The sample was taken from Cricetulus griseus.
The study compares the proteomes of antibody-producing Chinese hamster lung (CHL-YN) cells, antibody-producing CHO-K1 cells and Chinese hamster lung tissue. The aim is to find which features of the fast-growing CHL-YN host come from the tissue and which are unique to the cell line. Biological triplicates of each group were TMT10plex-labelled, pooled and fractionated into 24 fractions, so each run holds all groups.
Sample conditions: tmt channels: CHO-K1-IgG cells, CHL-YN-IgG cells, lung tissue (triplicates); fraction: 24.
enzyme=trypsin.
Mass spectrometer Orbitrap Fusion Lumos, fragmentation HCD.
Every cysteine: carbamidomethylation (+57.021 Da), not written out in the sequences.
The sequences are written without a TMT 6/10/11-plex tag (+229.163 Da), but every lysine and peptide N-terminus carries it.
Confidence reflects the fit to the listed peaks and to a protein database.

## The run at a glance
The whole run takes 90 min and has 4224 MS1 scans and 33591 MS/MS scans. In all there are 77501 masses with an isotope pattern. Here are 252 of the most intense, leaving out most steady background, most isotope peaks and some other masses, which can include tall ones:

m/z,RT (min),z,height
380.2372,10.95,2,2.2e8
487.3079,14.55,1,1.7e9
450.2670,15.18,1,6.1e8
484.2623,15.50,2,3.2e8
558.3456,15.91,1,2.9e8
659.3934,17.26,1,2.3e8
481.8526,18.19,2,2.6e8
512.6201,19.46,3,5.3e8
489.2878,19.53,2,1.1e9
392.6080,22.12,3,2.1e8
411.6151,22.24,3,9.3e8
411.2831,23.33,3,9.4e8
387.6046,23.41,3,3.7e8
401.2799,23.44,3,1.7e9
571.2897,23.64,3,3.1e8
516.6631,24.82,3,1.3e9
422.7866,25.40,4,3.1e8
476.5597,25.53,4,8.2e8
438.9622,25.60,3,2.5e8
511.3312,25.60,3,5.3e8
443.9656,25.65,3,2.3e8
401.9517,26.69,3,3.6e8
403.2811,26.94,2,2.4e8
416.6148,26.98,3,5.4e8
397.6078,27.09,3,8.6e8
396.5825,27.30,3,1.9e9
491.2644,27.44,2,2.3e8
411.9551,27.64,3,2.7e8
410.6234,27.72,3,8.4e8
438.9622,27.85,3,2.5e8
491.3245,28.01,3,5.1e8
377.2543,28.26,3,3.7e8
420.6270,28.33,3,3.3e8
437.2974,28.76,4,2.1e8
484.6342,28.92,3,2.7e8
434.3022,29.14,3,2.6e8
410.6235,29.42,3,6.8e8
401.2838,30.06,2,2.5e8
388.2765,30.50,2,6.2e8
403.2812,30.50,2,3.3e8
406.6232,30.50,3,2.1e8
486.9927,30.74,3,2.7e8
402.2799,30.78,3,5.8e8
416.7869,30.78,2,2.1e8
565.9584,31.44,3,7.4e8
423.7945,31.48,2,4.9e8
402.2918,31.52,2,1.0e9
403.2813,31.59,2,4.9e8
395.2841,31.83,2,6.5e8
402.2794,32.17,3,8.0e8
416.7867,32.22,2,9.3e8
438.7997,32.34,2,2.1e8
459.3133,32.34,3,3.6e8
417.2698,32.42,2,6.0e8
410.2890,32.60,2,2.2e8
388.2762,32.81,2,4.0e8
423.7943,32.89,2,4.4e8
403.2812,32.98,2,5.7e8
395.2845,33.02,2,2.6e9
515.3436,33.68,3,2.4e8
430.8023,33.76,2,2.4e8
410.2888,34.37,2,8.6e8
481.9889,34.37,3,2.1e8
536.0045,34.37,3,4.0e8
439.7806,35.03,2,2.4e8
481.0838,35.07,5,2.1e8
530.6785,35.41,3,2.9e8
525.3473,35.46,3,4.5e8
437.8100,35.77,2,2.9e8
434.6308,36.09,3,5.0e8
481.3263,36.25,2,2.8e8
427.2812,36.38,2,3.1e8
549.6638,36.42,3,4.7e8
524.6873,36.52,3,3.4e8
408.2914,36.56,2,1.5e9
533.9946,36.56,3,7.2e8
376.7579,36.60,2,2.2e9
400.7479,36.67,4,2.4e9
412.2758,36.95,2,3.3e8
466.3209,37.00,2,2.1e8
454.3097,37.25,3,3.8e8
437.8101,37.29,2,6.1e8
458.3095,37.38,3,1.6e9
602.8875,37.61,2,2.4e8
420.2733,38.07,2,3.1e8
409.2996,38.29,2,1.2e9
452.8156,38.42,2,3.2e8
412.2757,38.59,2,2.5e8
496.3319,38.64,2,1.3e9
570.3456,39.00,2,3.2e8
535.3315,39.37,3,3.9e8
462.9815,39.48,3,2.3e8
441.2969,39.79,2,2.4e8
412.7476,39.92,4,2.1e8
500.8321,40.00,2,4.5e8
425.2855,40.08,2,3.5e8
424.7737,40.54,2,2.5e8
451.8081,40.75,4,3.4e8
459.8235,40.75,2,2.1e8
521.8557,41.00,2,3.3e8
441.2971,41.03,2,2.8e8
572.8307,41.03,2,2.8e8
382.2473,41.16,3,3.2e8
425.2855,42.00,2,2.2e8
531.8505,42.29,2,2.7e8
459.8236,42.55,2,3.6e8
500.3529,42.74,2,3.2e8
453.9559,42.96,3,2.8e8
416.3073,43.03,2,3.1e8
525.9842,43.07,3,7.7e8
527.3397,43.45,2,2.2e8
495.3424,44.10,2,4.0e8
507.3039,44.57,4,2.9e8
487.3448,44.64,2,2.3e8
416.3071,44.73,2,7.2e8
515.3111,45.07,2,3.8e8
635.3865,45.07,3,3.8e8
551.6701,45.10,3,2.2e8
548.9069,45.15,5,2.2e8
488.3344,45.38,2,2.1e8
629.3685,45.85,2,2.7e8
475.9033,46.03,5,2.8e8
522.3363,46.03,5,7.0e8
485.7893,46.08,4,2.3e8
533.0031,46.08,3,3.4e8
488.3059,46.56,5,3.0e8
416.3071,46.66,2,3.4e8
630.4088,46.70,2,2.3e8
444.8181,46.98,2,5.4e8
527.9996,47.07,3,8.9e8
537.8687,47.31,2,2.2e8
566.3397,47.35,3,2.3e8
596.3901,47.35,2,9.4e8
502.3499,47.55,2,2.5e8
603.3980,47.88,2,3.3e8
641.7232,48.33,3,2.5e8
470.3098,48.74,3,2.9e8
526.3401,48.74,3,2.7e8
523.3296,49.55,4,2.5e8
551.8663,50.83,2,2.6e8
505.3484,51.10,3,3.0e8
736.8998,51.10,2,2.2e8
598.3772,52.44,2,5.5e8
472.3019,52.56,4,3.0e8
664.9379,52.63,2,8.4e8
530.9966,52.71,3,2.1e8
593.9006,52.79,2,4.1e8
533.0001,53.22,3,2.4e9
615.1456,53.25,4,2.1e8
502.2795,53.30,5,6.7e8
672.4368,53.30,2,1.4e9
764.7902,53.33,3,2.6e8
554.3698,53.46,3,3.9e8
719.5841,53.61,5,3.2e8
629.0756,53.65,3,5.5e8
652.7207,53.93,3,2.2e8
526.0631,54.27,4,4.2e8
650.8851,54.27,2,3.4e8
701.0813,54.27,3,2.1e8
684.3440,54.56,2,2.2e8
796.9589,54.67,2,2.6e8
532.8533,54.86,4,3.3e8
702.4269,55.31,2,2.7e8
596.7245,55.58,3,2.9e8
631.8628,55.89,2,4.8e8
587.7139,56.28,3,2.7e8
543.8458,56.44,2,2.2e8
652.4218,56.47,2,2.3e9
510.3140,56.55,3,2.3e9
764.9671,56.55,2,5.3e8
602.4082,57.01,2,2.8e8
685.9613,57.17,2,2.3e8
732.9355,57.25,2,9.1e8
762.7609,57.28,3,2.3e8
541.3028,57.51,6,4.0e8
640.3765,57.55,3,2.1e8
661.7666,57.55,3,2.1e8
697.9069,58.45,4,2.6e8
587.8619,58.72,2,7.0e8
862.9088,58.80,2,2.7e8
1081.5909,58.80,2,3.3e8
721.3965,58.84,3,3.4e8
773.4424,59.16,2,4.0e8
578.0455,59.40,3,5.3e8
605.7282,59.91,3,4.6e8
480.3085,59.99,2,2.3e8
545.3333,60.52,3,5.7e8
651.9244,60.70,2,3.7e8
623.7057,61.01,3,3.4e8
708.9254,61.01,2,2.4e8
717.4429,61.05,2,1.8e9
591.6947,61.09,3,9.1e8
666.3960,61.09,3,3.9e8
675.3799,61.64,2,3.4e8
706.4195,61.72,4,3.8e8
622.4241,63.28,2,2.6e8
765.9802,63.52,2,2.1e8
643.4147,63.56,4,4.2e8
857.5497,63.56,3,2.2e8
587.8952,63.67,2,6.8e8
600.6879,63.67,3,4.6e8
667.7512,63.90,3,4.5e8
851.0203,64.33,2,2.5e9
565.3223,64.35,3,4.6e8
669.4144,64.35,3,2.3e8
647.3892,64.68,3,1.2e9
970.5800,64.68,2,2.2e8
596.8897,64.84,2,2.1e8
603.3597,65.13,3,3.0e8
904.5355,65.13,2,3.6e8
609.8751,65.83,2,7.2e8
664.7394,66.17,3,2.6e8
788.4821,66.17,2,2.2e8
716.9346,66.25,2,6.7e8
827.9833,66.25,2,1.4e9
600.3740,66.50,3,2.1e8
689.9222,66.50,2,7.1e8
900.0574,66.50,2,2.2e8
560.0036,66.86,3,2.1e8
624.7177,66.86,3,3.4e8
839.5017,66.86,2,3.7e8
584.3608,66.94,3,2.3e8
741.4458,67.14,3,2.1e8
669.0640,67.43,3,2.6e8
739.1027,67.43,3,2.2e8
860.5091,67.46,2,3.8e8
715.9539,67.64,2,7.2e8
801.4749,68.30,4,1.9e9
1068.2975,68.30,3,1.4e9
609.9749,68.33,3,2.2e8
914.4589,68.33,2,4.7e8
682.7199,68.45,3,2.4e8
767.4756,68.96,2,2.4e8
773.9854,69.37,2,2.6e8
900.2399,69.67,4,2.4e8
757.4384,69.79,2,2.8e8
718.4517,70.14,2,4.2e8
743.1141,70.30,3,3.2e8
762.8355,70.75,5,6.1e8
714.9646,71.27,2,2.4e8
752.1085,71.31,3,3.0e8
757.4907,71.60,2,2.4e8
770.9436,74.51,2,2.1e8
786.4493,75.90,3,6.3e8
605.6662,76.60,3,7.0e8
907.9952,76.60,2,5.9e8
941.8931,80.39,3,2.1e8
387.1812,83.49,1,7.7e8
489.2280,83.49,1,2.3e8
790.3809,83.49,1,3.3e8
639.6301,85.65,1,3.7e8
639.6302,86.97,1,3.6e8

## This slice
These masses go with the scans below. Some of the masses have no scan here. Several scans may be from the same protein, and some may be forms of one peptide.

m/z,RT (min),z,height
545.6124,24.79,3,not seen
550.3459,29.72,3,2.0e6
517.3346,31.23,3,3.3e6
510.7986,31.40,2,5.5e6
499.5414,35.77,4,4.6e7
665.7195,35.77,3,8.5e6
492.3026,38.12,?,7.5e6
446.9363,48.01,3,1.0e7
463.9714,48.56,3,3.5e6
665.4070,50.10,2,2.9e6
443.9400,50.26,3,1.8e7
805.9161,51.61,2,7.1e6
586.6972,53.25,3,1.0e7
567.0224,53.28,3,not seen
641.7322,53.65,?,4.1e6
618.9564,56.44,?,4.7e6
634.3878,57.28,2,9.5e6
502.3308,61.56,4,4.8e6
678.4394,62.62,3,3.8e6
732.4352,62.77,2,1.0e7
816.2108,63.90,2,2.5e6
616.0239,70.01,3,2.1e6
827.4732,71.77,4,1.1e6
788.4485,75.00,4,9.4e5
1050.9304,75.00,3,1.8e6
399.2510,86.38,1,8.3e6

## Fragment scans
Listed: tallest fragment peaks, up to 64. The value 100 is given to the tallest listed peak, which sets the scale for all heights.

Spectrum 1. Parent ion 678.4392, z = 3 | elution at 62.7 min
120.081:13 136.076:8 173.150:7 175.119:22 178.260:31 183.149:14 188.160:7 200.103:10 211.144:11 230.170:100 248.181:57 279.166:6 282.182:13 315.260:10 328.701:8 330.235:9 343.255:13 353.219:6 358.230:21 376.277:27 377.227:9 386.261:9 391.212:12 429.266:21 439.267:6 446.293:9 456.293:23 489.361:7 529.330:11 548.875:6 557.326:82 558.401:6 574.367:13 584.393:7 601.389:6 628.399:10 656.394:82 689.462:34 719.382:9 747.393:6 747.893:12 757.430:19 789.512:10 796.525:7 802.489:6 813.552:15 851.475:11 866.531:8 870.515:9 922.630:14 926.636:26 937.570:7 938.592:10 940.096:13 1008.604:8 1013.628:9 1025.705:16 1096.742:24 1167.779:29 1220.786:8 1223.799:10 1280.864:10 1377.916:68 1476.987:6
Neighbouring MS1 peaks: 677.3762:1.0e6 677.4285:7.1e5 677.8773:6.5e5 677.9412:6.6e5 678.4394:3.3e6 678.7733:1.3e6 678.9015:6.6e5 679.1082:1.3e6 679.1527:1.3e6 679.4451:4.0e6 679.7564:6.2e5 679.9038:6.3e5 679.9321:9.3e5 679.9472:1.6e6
Annotation:
ion	m/z
y1	175.119
y4	456.293
y5	813.552
y6	926.636
y7	1025.705
y8	1096.742
y8++	548.875
y9	1167.779
y9++	584.393
y10	1280.864
y11	1377.916
y11++	689.462
y12	1476.987
b1	358.230
b2	429.266
b3	557.326
b4	656.394
b6	866.531
b7	937.570
b8	1008.604
b11++	789.512
y4-NH3	439.267
y5-NH3	796.525
a1	330.235
a3	529.330
a4	628.399
int(PL-CO)	183.149
int(AQ)	200.103
int(PL)	211.144
int(PLA)	282.182
int(PLAA)	353.219
cleaved tag	230.170
What it could be:
- QAQVPLAAVIKPLAR | 0.99

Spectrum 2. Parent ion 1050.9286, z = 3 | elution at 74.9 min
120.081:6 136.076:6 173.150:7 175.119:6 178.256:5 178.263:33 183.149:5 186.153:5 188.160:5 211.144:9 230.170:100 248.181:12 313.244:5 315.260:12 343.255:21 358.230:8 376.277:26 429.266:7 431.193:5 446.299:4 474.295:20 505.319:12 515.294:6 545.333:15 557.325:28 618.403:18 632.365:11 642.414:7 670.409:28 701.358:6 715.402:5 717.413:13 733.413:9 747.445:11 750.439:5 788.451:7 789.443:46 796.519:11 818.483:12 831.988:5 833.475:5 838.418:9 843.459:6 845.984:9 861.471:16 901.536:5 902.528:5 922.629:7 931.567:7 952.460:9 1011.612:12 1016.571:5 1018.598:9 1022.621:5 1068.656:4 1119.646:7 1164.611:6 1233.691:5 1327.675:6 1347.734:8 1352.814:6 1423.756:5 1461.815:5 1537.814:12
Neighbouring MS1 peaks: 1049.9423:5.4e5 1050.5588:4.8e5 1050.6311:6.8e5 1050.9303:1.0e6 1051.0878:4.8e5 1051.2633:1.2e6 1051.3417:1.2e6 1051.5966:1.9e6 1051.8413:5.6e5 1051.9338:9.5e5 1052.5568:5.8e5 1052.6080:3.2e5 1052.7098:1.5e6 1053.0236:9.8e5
Annotation:
ion	m/z
y1	376.277
y2	505.319
y3	618.403
y4	747.445
y5	818.483
y6	931.567
y7	1018.598
y8	1119.646
y9	1233.691
y10	1347.734
b1	343.255
b2	474.295
b3	545.333
b4	632.365
b5	733.413
b6	861.471
b10++	789.443
b11++	845.984
b12++	902.528
b14++	1016.571
b5-H2O	715.402
b6-H2O	843.459
a1	315.260
a2	446.299
a6	833.475
int(PFKD)	717.413
Imm-F	120.081
cleaved tag	230.170
What it could be:
- LMASTQPFKDIINNTSLAELEK | 0.99
Probable co-eluting peptide: QAQIPLAAVIKPFADIPSNETPLYLVNHGESGPVR, charge 4, m/z 1050.84; its peaks: y1 175.119, b2 429.266, y5 515.294, b3 557.325, b4 670.409, y7 701.358, y8 838.418, y9 952.460, b8 1022.621, y11 1164.611, y12 1327.675, y14 1537.814

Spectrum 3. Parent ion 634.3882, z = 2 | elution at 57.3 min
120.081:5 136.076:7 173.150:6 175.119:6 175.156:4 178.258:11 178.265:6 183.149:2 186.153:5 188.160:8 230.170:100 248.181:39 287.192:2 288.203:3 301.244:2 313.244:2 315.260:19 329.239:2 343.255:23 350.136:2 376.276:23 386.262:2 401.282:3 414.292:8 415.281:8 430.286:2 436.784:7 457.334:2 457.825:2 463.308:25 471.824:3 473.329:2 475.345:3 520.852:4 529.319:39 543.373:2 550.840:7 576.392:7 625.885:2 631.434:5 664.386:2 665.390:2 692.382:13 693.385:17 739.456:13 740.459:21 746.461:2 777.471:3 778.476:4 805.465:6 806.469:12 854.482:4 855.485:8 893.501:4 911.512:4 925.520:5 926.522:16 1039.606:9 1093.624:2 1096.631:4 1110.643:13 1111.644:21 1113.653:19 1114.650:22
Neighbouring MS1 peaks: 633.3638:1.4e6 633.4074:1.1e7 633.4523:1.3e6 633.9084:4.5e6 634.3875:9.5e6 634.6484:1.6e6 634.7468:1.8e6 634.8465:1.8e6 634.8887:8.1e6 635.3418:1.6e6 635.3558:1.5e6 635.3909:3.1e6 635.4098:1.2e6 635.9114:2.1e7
Annotation:
ion	m/z
y1	376.276
y2	463.308
y3	576.392
y4	739.456
y5	854.482
y6	925.520
b1	343.255
b2	414.292
b3	529.319
b4	692.382
b5	805.465
a1	315.260
a4	664.386
a5	777.471
int(ADY)	350.136
Imm-Y	136.076
cleaved tag	230.170
What it could be:
- LADYISK | 0.99

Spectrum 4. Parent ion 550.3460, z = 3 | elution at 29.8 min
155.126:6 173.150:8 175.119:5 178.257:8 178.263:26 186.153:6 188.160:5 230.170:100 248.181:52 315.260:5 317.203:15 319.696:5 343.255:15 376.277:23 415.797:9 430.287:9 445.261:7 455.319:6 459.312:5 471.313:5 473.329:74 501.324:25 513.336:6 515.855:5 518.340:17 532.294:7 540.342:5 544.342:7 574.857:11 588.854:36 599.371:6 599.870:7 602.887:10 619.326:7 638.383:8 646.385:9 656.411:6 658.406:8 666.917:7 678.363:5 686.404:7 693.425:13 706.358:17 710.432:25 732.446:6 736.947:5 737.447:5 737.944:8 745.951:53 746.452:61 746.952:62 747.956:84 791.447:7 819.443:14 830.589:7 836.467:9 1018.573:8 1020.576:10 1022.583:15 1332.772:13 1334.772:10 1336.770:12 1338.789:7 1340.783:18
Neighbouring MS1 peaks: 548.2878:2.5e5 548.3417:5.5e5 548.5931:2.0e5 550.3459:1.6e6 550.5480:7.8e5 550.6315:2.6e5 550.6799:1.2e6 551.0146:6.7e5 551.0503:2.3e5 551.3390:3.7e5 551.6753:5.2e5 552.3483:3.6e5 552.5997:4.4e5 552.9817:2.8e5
Annotation:
ion	m/z
y1	376.277
y2	473.329
y3	830.589
y3++	415.797
y5++	515.855
y7++	602.887
y8++	666.917
b1	317.203
b2	445.261
b3	532.294
b4	619.326
b5	706.358
b6	819.443
b7++	588.854
y2-H2O	455.319
y8-NH3++	658.406
a5	678.363
a6	791.447
p-H2O+++	544.342
cleaved tag	230.170
What it could be:
- SQSSSIKPK | 0.99

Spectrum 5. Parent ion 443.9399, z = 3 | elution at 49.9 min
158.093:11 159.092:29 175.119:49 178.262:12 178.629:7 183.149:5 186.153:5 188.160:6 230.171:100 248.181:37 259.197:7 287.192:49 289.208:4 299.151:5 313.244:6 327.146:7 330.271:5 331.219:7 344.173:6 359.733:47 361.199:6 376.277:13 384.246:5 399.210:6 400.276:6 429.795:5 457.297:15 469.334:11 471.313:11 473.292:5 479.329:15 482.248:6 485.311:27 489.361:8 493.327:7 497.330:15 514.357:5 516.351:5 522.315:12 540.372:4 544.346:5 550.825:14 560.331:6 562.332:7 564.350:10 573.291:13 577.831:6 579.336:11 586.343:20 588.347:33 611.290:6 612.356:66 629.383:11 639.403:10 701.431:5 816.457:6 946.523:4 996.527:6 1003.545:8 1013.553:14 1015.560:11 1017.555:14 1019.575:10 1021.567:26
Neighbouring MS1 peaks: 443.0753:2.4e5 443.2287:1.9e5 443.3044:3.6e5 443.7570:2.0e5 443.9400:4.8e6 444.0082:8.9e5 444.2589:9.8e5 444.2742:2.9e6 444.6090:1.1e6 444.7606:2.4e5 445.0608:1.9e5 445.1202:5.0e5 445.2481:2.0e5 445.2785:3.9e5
Annotation:
ion	m/z
y1	175.119
y2	361.199
y3++	359.733
y6++	522.315
b1	287.192
b2	384.246
b3	497.330
b4	612.356
b5++	485.311
y1-NH3	158.093
y2-NH3	344.173
y3-NH3	701.431
y4-NH3	816.457
a1	259.197
a3	469.334
Imm-W	159.092
cleaved tag	230.171
What it could be:
- GPLDKWR | 0.99

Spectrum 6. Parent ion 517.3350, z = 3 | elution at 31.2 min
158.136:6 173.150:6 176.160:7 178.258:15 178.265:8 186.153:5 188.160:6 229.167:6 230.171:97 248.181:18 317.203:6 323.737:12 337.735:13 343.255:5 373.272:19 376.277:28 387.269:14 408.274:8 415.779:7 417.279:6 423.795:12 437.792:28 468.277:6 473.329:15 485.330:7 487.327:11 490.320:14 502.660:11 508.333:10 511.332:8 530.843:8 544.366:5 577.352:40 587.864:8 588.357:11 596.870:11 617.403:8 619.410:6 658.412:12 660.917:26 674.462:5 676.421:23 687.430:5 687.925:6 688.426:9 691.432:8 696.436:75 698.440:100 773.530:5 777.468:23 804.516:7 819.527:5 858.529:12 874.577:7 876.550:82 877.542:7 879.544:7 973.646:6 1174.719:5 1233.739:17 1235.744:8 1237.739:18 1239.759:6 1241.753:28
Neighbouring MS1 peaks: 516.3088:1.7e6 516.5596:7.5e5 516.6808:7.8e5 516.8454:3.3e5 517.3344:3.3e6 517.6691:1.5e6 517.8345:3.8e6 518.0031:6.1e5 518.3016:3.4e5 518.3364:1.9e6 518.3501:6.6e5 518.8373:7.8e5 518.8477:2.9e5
Annotation:
ion	m/z
y1	376.277
y2	490.320
y3	577.352
y4	676.421
y5	777.468
y7++	617.403
b1	317.203
b2	674.462
b2++	337.735
b3	773.530
b3++	387.269
b4	874.577
b4++	437.792
b5	973.646
b5++	487.327
b6++	530.843
b7	1174.719
b7++	587.864
y4-H2O	658.412
y6-H2O	858.529
p-H2O+++	511.332
cleaved tag	230.171
What it could be:
- SKVTVSNK | 0.99

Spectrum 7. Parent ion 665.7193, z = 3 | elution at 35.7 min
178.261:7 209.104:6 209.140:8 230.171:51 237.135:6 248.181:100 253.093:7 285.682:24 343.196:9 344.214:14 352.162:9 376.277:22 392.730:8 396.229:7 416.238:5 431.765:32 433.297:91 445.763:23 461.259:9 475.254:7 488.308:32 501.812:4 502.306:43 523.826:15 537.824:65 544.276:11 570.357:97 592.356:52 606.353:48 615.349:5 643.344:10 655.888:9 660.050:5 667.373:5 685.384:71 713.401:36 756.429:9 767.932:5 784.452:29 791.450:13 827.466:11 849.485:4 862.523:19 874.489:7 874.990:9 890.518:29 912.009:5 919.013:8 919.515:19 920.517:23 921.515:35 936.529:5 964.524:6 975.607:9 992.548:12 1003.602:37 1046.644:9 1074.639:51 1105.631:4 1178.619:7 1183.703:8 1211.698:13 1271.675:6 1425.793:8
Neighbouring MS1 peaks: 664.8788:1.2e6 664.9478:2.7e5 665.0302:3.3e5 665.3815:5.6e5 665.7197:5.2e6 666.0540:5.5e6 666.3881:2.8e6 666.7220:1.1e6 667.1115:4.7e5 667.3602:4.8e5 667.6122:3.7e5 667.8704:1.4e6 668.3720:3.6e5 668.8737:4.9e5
Annotation:
ion	m/z
y1	376.277
y2	433.297
y3	570.357
y3++	285.682
y4	685.384
y4++	343.196
y5	784.452
y5++	392.730
y6	921.515
y6++	461.259
b9	1211.698
b9++	606.353
b11	1425.793
b11++	713.401
y4-H2O	667.373
int(HV-CO)	209.140
int(HV)	237.135
int(DH)	253.093
int(HVD)	352.162
cleaved tag	230.171
What it could be:
- FPVVTIMGHVDHGK | 0.50
- something else | 0.50

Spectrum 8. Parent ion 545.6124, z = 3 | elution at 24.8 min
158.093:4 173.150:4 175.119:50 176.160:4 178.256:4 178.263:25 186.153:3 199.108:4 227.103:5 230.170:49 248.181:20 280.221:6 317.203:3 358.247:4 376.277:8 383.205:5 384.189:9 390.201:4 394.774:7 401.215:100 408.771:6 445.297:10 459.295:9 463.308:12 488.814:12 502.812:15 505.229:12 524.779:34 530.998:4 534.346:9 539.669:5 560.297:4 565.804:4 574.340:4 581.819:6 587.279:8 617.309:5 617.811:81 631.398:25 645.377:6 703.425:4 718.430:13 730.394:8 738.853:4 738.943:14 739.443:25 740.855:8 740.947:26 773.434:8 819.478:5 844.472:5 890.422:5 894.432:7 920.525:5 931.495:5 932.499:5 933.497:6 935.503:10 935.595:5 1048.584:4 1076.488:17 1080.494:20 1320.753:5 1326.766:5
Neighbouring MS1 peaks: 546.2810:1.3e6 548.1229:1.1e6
Annotation:
ion	m/z
y1	175.119
y3	401.215
y5	587.279
y8++	565.804
b1	390.201
b2	505.229
b5++	524.779
b6++	560.297
b7++	617.811
y1-NH3	158.093
y3-H2O	383.205
y3-NH3	384.189
b3-H2O	844.472
cleaved tag	230.170
What it could be:
- CDKADADPER | 0.99

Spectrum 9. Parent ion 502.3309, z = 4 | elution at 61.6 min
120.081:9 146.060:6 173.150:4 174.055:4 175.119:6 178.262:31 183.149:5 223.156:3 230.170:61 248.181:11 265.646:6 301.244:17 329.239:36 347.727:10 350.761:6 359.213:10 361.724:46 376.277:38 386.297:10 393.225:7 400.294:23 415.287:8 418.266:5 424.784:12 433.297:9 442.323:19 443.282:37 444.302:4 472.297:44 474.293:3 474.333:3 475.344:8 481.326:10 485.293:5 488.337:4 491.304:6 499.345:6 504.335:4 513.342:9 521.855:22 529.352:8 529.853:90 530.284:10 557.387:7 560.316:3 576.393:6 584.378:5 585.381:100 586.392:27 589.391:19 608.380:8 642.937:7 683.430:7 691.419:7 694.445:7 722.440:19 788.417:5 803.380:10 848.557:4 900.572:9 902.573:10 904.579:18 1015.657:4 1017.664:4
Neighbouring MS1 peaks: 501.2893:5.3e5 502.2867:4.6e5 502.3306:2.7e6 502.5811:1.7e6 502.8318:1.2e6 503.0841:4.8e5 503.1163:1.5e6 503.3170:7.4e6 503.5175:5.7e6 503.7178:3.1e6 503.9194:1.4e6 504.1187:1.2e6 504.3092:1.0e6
Annotation:
ion	m/z
y1	376.277
y2	491.304
y3	848.557
y3++	424.784
y4++	481.326
y5++	529.853
y6++	586.392
y7++	642.937
b1	359.213
b2	472.297
b3	585.381
b4	722.440
b4++	361.724
b5++	418.266
a2	444.302
a3	557.387
a4	694.445
int(PIKD)	683.430
cleaved tag	230.170
What it could be:
- ELIHLLPIKDK | 0.99

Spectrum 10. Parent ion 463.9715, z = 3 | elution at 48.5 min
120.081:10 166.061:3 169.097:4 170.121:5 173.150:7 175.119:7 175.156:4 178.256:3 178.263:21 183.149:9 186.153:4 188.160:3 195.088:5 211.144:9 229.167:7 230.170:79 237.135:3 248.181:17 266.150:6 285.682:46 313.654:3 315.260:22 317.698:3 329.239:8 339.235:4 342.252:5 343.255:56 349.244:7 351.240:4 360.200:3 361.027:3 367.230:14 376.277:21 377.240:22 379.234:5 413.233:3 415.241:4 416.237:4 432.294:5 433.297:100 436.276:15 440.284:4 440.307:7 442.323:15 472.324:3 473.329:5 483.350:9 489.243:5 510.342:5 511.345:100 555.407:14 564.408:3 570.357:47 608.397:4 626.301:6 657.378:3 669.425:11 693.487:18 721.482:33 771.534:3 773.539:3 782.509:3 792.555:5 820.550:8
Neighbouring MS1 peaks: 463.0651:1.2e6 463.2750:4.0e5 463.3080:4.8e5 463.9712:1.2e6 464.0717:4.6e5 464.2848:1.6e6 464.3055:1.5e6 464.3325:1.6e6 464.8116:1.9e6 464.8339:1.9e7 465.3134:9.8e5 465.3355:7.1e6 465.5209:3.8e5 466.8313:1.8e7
Annotation:
ion	m/z
y1	376.277
y2	433.297
y3	570.357
y3++	285.682
y4	669.425
y5	782.509
y6++	440.284
b1	343.255
b2	440.307
b3	511.345
b4	608.397
b5	721.482
b6	820.550
a1	315.260
a3	483.350
a5	693.487
a6	792.555
int(PA)	169.097
int(PL-CO)	183.149
int(HG)	195.088
int(PL)	211.144
int(VH)	237.135
int(PAP)	266.150
int(PAPL)	379.234
cleaved tag	230.170
What it could be:
- IPAPLVHGK | 0.99

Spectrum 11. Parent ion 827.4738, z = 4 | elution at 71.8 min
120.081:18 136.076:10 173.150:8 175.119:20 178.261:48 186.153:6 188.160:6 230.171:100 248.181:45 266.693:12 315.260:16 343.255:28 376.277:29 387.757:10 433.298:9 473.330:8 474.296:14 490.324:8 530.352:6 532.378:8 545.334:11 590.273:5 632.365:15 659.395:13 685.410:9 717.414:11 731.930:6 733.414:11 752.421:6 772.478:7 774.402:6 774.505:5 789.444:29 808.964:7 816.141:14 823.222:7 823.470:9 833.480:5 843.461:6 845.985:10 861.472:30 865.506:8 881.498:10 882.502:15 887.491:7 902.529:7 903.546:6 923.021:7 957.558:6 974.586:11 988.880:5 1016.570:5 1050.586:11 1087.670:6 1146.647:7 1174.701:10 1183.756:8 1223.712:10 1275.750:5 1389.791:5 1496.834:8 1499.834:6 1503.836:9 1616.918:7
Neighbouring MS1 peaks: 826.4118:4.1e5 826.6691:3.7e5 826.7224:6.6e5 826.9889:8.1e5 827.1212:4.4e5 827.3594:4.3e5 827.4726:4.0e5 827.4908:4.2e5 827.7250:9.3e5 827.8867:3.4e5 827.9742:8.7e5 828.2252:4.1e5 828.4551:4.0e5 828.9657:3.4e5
Compared with scan 2, this peptide measures about 156.10 Da heavier. Shared peaks include that scan's b3, b4, b5, b6, b10++, b11++, b12++ and b14++. Shifted by that mass: that scan's y1 to 532.378 (y2 here), y3 to 774.505 (y4 here), y4 to 903.546 (y5 here), y5 to 974.586 (y6 here), y6 to 1087.670 (y7 here).
Annotation:
ion	m/z
y1	175.119
y2	532.378
y2++	266.693
y4	774.505
y4++	387.757
y5	903.546
y6	974.586
y7	1087.670
y8	1174.701
y9	1275.750
y10	1389.791
y11	1503.836
y11++	752.421
y12	1616.918
y12++	808.964
y13++	865.506
y14++	923.021
y17++	1223.712
y17+++	816.141
y22+++	988.880
b1	343.255
b2	474.296
b3	545.334
b4	632.365
b5	733.414
b6	861.472
b9++	731.930
b10++	789.444
b11++	845.985
b12++	902.529
b14++	1016.570
y6-NH3	957.558
b6-H2O	843.461
a1	315.260
a6	833.480
p-NH3++++	823.222
int(PFKD)	717.414
Imm-F	120.081
cleaved tag	230.171
p-NH3++++ 13C	823.470
What it could be:
- LMASTQPFKDIINNTSLAELEKR | 0.99

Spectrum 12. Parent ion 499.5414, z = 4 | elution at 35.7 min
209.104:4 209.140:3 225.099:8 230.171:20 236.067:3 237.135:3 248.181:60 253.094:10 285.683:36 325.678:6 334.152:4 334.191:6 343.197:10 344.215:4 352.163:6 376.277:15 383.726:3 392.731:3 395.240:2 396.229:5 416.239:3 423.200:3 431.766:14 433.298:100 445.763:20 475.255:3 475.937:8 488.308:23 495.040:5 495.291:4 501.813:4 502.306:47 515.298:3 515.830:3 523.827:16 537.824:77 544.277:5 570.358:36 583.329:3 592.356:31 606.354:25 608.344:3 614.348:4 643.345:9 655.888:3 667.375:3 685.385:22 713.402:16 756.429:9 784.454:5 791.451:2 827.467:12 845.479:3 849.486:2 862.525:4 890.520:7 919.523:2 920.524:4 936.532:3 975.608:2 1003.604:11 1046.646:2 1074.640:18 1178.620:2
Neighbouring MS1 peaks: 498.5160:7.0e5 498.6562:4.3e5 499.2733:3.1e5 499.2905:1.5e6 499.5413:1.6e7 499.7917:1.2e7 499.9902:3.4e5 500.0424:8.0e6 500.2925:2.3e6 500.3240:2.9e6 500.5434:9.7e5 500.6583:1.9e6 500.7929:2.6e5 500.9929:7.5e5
Annotation:
ion	m/z
y1	376.277
y2	433.298
y3	570.358
y3++	285.683
y4	685.385
y4++	343.197
y5	784.454
y5++	392.731
y4-H2O	667.375
y4-H2O++	334.191
y5-H2O++	383.726
p-H2O++++	495.040
int(HVD)	352.163
cleaved tag	230.171
p-H2O++++ 13C	495.291
What it could be:
- FPVVTIMGHVDHGK | 0.70
- something else | 0.30

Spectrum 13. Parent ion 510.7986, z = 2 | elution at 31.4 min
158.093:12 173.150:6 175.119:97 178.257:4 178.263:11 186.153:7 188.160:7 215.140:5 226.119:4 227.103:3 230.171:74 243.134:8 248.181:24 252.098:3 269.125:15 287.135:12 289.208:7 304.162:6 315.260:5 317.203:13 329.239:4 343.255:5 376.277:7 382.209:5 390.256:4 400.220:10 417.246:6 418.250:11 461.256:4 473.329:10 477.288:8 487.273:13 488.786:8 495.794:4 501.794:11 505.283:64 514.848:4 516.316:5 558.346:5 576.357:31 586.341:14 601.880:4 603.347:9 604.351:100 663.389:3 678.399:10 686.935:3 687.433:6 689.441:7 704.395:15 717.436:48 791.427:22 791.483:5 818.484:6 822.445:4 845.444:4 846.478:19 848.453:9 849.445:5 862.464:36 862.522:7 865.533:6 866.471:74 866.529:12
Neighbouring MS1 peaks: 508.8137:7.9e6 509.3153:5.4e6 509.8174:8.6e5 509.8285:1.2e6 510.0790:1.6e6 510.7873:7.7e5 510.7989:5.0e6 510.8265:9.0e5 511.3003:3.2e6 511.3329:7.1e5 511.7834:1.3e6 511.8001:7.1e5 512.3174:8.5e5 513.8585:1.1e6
Annotation:
ion	m/z
y1	175.119
y2	304.162
y3	417.246
y4	516.316
y5	603.347
y6	704.395
b1	317.203
b2	418.250
b3	505.283
b4	604.351
b5	717.436
b6	846.478
y1-NH3	158.093
y2-NH3	287.135
y3-NH3	400.220
b3-H2O	487.273
b4-H2O	586.341
a1	289.208
a2	390.256
a3	477.288
a4	576.357
a5	689.441
a6	818.484
p-H2O++	501.794
int(LE-CO)	215.140
int(LE)	243.134
cleaved tag	230.171
What it could be:
- STSVLER | 0.99

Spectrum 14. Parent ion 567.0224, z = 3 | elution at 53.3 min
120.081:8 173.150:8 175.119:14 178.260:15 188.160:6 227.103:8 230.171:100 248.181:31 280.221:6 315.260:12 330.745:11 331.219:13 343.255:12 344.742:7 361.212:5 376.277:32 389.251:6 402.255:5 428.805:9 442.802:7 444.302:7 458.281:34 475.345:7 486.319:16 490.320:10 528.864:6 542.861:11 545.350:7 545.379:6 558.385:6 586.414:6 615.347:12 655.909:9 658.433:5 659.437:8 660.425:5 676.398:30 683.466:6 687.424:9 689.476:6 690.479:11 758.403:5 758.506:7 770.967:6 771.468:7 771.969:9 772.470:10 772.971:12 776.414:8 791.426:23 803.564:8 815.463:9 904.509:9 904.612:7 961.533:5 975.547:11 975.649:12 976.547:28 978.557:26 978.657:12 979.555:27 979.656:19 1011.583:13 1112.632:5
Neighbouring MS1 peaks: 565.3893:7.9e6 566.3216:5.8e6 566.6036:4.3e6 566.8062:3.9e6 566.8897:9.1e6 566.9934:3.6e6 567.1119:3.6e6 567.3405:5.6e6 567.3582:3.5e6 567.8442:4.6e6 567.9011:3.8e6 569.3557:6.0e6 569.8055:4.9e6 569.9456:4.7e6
Annotation:
ion	m/z
y1	175.119
y3	389.251
y5	615.347
y7	815.463
y9	1011.583
y10	1112.632
b2++	344.742
b4++	442.802
b5++	486.319
b6++	542.861
b8++	655.909
cleaved tag	230.171
What it could be:
- KTPVSLPELTR | 0.90

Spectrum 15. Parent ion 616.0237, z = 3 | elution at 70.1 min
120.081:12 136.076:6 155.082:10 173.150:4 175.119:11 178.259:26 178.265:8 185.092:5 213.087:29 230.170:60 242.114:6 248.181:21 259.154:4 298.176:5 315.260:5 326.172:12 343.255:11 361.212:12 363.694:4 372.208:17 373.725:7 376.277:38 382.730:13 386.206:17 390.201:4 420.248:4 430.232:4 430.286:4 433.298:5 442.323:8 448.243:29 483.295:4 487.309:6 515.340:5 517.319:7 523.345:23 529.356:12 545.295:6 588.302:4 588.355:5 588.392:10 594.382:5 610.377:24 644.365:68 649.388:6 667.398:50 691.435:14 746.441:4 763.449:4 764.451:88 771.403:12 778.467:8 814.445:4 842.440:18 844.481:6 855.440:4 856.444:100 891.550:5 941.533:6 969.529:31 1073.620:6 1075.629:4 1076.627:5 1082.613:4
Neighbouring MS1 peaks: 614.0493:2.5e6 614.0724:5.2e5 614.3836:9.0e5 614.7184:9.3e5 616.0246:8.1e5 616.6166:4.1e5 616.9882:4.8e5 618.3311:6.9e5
Annotation:
ion	m/z
y1	376.277
y2	523.345
y3	610.377
y4	667.398
y5	764.451
y5++	382.730
b1	361.212
b2	448.243
b3	545.295
b4	644.365
b6	856.444
b7	969.529
b8	1082.613
y4-H2O	649.388
y5-H2O	746.441
y5-H2O++	373.725
b2-H2O	430.232
a2	420.248
a7	941.533
int(PG)	155.082
int(SP)	185.092
int(PD)	213.087
int(PGS)	242.114
int(PDL)	326.172
Imm-F	120.081
cleaved tag	230.170
What it could be:
- MSPVPDLIPGSFK | 0.99

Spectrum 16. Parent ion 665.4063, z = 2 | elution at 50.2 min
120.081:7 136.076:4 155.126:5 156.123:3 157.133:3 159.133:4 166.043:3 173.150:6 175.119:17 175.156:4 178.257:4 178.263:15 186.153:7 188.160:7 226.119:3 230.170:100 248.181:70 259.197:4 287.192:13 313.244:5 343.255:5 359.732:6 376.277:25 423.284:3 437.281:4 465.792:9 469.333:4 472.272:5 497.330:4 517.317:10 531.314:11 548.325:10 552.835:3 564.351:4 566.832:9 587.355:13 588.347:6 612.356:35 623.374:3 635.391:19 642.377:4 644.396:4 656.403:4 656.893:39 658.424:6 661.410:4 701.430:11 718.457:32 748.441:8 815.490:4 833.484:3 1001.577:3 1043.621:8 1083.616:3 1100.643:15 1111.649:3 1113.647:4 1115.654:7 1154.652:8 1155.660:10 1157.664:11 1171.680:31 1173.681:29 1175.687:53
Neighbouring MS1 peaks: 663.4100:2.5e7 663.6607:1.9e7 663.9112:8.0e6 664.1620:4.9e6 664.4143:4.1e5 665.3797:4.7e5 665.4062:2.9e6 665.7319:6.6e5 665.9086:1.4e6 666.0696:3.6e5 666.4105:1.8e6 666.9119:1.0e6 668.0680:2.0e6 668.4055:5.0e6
Same neutral mass as scan 5, in a different charge state and at about the same time. Recurring here: that scan's b1, b3, b4 and y1.
Annotation:
ion	m/z
y1	175.119
y3	718.457
y4	833.484
y6	1043.621
b1	287.192
b3	497.330
b4	612.356
y3-NH3	701.430
a1	259.197
a3	469.333
p-H2O++	656.403
p-NH3++	656.893
cleaved tag	230.170
What it could be:
- GPLDKWR | 0.85
- something else | 0.15

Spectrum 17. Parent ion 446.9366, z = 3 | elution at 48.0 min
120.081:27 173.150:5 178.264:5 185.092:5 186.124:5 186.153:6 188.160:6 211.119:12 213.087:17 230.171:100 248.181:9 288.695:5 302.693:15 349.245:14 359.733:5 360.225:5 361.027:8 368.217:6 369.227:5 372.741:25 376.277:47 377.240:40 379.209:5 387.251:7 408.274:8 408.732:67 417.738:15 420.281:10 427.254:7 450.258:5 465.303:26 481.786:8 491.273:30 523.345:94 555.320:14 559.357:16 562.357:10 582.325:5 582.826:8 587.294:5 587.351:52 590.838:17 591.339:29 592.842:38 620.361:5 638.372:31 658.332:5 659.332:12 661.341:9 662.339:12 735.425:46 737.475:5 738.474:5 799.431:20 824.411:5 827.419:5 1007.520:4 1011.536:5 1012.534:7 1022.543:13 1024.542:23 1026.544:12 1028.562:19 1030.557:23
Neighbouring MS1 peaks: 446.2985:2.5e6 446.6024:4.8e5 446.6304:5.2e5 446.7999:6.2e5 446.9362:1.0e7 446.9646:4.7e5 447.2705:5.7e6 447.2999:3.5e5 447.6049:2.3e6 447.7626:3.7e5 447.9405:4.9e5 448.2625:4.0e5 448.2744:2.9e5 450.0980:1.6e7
Annotation:
ion	m/z
y1	376.277
y2	523.345
y3	638.372
y4	735.425
y4++	368.217
y6++	481.786
b1	377.240
b3++	302.693
b5++	408.732
y3-H2O	620.361
b3-NH3	587.351
b5-NH3	799.431
a1	349.245
a2	420.281
int(PD-CO)	185.092
int(PD)	213.087
Imm-F	120.081
cleaved tag	230.171
What it could be:
- FARPDFK | 0.98

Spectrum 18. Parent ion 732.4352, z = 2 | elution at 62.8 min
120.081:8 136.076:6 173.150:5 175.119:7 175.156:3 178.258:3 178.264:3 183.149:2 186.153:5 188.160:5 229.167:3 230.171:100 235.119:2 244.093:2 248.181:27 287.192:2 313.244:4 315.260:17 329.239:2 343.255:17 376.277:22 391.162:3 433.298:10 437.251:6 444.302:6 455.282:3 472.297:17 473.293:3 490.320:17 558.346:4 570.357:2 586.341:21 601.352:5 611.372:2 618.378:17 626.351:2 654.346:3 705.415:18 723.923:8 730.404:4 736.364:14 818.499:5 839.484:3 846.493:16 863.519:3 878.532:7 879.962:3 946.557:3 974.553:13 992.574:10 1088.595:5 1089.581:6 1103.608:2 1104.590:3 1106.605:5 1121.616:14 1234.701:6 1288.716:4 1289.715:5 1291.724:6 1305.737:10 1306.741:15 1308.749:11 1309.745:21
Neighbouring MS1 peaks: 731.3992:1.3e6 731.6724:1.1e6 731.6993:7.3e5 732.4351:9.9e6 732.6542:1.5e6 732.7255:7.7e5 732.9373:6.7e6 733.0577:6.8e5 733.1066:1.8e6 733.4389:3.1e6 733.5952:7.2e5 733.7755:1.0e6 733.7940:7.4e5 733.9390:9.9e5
Annotation:
ion	m/z
y1	376.277
y2	490.320
y3	618.378
y5	878.532
y6	992.574
y7	1121.616
b1	343.255
b2	472.297
b3	586.341
b5	846.493
b6	974.553
b7	1088.595
y2-NH3	473.293
y3-NH3	601.352
y7-H2O	1103.608
y7-NH3	1104.590
a1	315.260
a2	444.302
a3	558.346
a5	818.499
a6	946.557
p-NH3++	723.923
int(ENF)	391.162
Imm-F	120.081
cleaved tag	230.171
What it could be:
- IENFLQNK | 0.99

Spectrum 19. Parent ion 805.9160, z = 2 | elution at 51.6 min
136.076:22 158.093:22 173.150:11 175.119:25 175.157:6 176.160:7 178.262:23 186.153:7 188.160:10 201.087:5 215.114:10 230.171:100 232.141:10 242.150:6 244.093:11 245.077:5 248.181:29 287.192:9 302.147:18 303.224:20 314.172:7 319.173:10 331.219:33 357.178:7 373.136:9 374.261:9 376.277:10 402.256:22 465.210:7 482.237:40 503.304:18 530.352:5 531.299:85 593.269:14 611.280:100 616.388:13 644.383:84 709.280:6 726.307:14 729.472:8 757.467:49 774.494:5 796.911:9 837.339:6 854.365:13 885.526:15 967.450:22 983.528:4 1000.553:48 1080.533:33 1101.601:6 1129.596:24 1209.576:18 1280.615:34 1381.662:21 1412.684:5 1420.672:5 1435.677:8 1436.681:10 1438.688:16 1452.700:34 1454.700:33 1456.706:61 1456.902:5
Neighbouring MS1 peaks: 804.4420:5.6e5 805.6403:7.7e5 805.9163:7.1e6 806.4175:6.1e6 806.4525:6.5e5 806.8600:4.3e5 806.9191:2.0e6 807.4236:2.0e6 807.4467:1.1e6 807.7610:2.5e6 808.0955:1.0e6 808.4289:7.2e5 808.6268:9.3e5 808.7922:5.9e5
Annotation:
ion	m/z
y1	175.119
y2	232.141
y3	319.173
y4	482.237
y5	611.280
y6	726.307
y7	854.365
y8	967.450
y9	1080.533
y10	1209.576
y11	1280.615
b1	331.219
b2	402.256
b3	531.299
b4	644.383
b5	757.467
b6	885.526
b7	1000.553
b8	1129.596
y1-NH3	158.093
y2-NH3	215.114
y3-NH3	302.147
y4-NH3	465.210
y5-H2O	593.269
y6-NH3	709.280
y7-NH3	837.339
b7-NH3	983.528
a1	303.224
a2	374.261
a3	503.304
a4	616.388
a5	729.472
a8	1101.601
p-H2O++	796.911
int(AE)	201.087
int(LQ)	242.150
int(QD)	244.093
int(DE)	245.077
int(AEL)	314.172
int(LQD)	357.178
int(QDE)	373.136
Imm-Y	136.076
cleaved tag	230.171
What it could be:
- TAELLQDEYSGR | 0.99

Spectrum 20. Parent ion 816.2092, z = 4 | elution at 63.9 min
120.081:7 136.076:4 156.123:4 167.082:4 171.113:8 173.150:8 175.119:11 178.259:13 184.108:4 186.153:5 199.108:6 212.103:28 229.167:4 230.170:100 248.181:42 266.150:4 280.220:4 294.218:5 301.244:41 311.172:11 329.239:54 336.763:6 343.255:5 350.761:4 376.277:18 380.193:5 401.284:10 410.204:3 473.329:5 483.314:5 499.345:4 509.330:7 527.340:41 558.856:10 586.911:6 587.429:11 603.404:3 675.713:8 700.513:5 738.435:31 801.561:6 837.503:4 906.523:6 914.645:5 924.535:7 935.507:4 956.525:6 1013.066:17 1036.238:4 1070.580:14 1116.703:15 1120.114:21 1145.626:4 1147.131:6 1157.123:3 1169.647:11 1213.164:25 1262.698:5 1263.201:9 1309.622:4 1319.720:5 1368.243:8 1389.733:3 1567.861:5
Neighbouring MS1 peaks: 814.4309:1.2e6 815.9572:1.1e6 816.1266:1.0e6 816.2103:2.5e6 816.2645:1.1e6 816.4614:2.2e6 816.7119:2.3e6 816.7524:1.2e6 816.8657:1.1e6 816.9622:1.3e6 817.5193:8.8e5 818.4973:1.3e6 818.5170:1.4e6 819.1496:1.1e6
Annotation: no ion series assigned
What it could be: no peptide assigned

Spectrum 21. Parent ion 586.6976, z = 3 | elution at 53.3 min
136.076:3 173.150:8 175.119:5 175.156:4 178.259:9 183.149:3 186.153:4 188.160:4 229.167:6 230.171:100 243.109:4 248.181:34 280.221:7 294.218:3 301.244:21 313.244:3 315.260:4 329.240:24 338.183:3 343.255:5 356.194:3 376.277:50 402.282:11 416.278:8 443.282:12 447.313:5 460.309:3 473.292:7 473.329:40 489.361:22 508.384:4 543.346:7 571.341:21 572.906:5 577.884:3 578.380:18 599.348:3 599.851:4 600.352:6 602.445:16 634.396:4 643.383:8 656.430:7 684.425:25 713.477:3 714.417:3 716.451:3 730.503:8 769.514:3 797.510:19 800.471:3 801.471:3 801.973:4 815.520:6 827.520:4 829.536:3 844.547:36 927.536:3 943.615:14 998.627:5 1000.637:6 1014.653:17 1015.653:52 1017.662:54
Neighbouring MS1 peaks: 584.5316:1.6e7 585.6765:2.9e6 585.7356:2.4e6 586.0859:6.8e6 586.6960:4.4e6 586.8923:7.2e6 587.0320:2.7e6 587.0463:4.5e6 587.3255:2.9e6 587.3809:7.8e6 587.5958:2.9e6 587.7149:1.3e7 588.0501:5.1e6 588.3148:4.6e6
Annotation:
ion	m/z
y1	376.277
y2	473.329
y6	927.536
b1++	294.218
b3++	416.278
b7++	643.383
cleaved tag	230.171
What it could be:
- KPFPLEDPK | 0.90

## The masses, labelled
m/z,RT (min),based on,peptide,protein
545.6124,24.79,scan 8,CDKADADPER,Mtif2
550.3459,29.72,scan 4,SQSSSIKPK,Mtif2
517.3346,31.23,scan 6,SKVTVSNK,Gemin5
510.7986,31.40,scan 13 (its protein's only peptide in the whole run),STSVLER,Ttc27 (rests on one peptide)
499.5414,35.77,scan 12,FPVVTIMGHVDHGK (uncertain),"Mtif2, if the peptide is right"
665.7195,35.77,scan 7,FPVVTIMGHVDHGK (uncertain),"Mtif2, if the peptide is right"
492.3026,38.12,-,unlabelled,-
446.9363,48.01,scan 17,FARPDFK,Arl6ip5
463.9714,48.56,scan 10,IPAPLVHGK,Ckmt1b
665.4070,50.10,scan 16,GPLDKWR,Ribosomal protein L10 (A0A8C2LMI8)
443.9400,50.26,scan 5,GPLDKWR,Ribosomal protein L10 (A0A8C2LMI8)
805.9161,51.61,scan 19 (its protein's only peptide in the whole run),TAELLQDEYSGR,Msto1 (rests on one peptide)
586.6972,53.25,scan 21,KPFPLEDPK,NOC3L
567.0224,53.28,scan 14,KTPVSLPELTR,Gemin5
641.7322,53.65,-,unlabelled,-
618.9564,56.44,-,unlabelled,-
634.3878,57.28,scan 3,LADYISK,Arl6ip5
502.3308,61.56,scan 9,ELIHLLPIKDK,NOC3L
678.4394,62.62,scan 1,QAQVPLAAVIKPLAR,Sec24c
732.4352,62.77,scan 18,IENFLQNK,Parn
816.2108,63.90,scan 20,unlabelled,-
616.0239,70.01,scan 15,MSPVPDLIPGSFK,Fibrinogen alpha chain (A0A061INP8)
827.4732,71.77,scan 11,LMASTQPFKDIINNTSLAELEKR,Parn
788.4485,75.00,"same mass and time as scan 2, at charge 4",LMASTQPFKDIINNTSLAELEK,Parn
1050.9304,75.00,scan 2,LMASTQPFKDIINNTSLAELEK,Parn
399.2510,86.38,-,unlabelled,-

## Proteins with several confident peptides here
- Scans 2, 11 and 18: 3 peptides of Poly(A)-specific ribonuclease PARN (Parn, A0A9J7GF52). These scans cover residues 181-188 and 320-342 of its 656 residues.
- Scans 3 and 17: 2 peptides of PRA1 family protein (Arl6ip5, G3GS61). These scans cover residues 21-27 and 179-185 of its 188 residues.
- Scans 4 and 8: 2 peptides of Translation initiation factor IF-2, mitochondrial (Mtif2, A0A061IMM1). These scans cover residues 87-95 and 297-306 of its 734 residues. Scans 7 and 12 may belong here too.
- Scans 6 and 14: 2 peptides of Gem-associated protein 5 (Gemin5, A0A9J7GHQ5). These scans cover residues 814-821 and 1423-1433 of its 1505 residues.
- Scans 9 and 21: 2 peptides of Nucleolar complex protein 3 homolog (NOC3L, Q91Y26). These scans cover residues 60-68 and 149-159 of its 800 residues.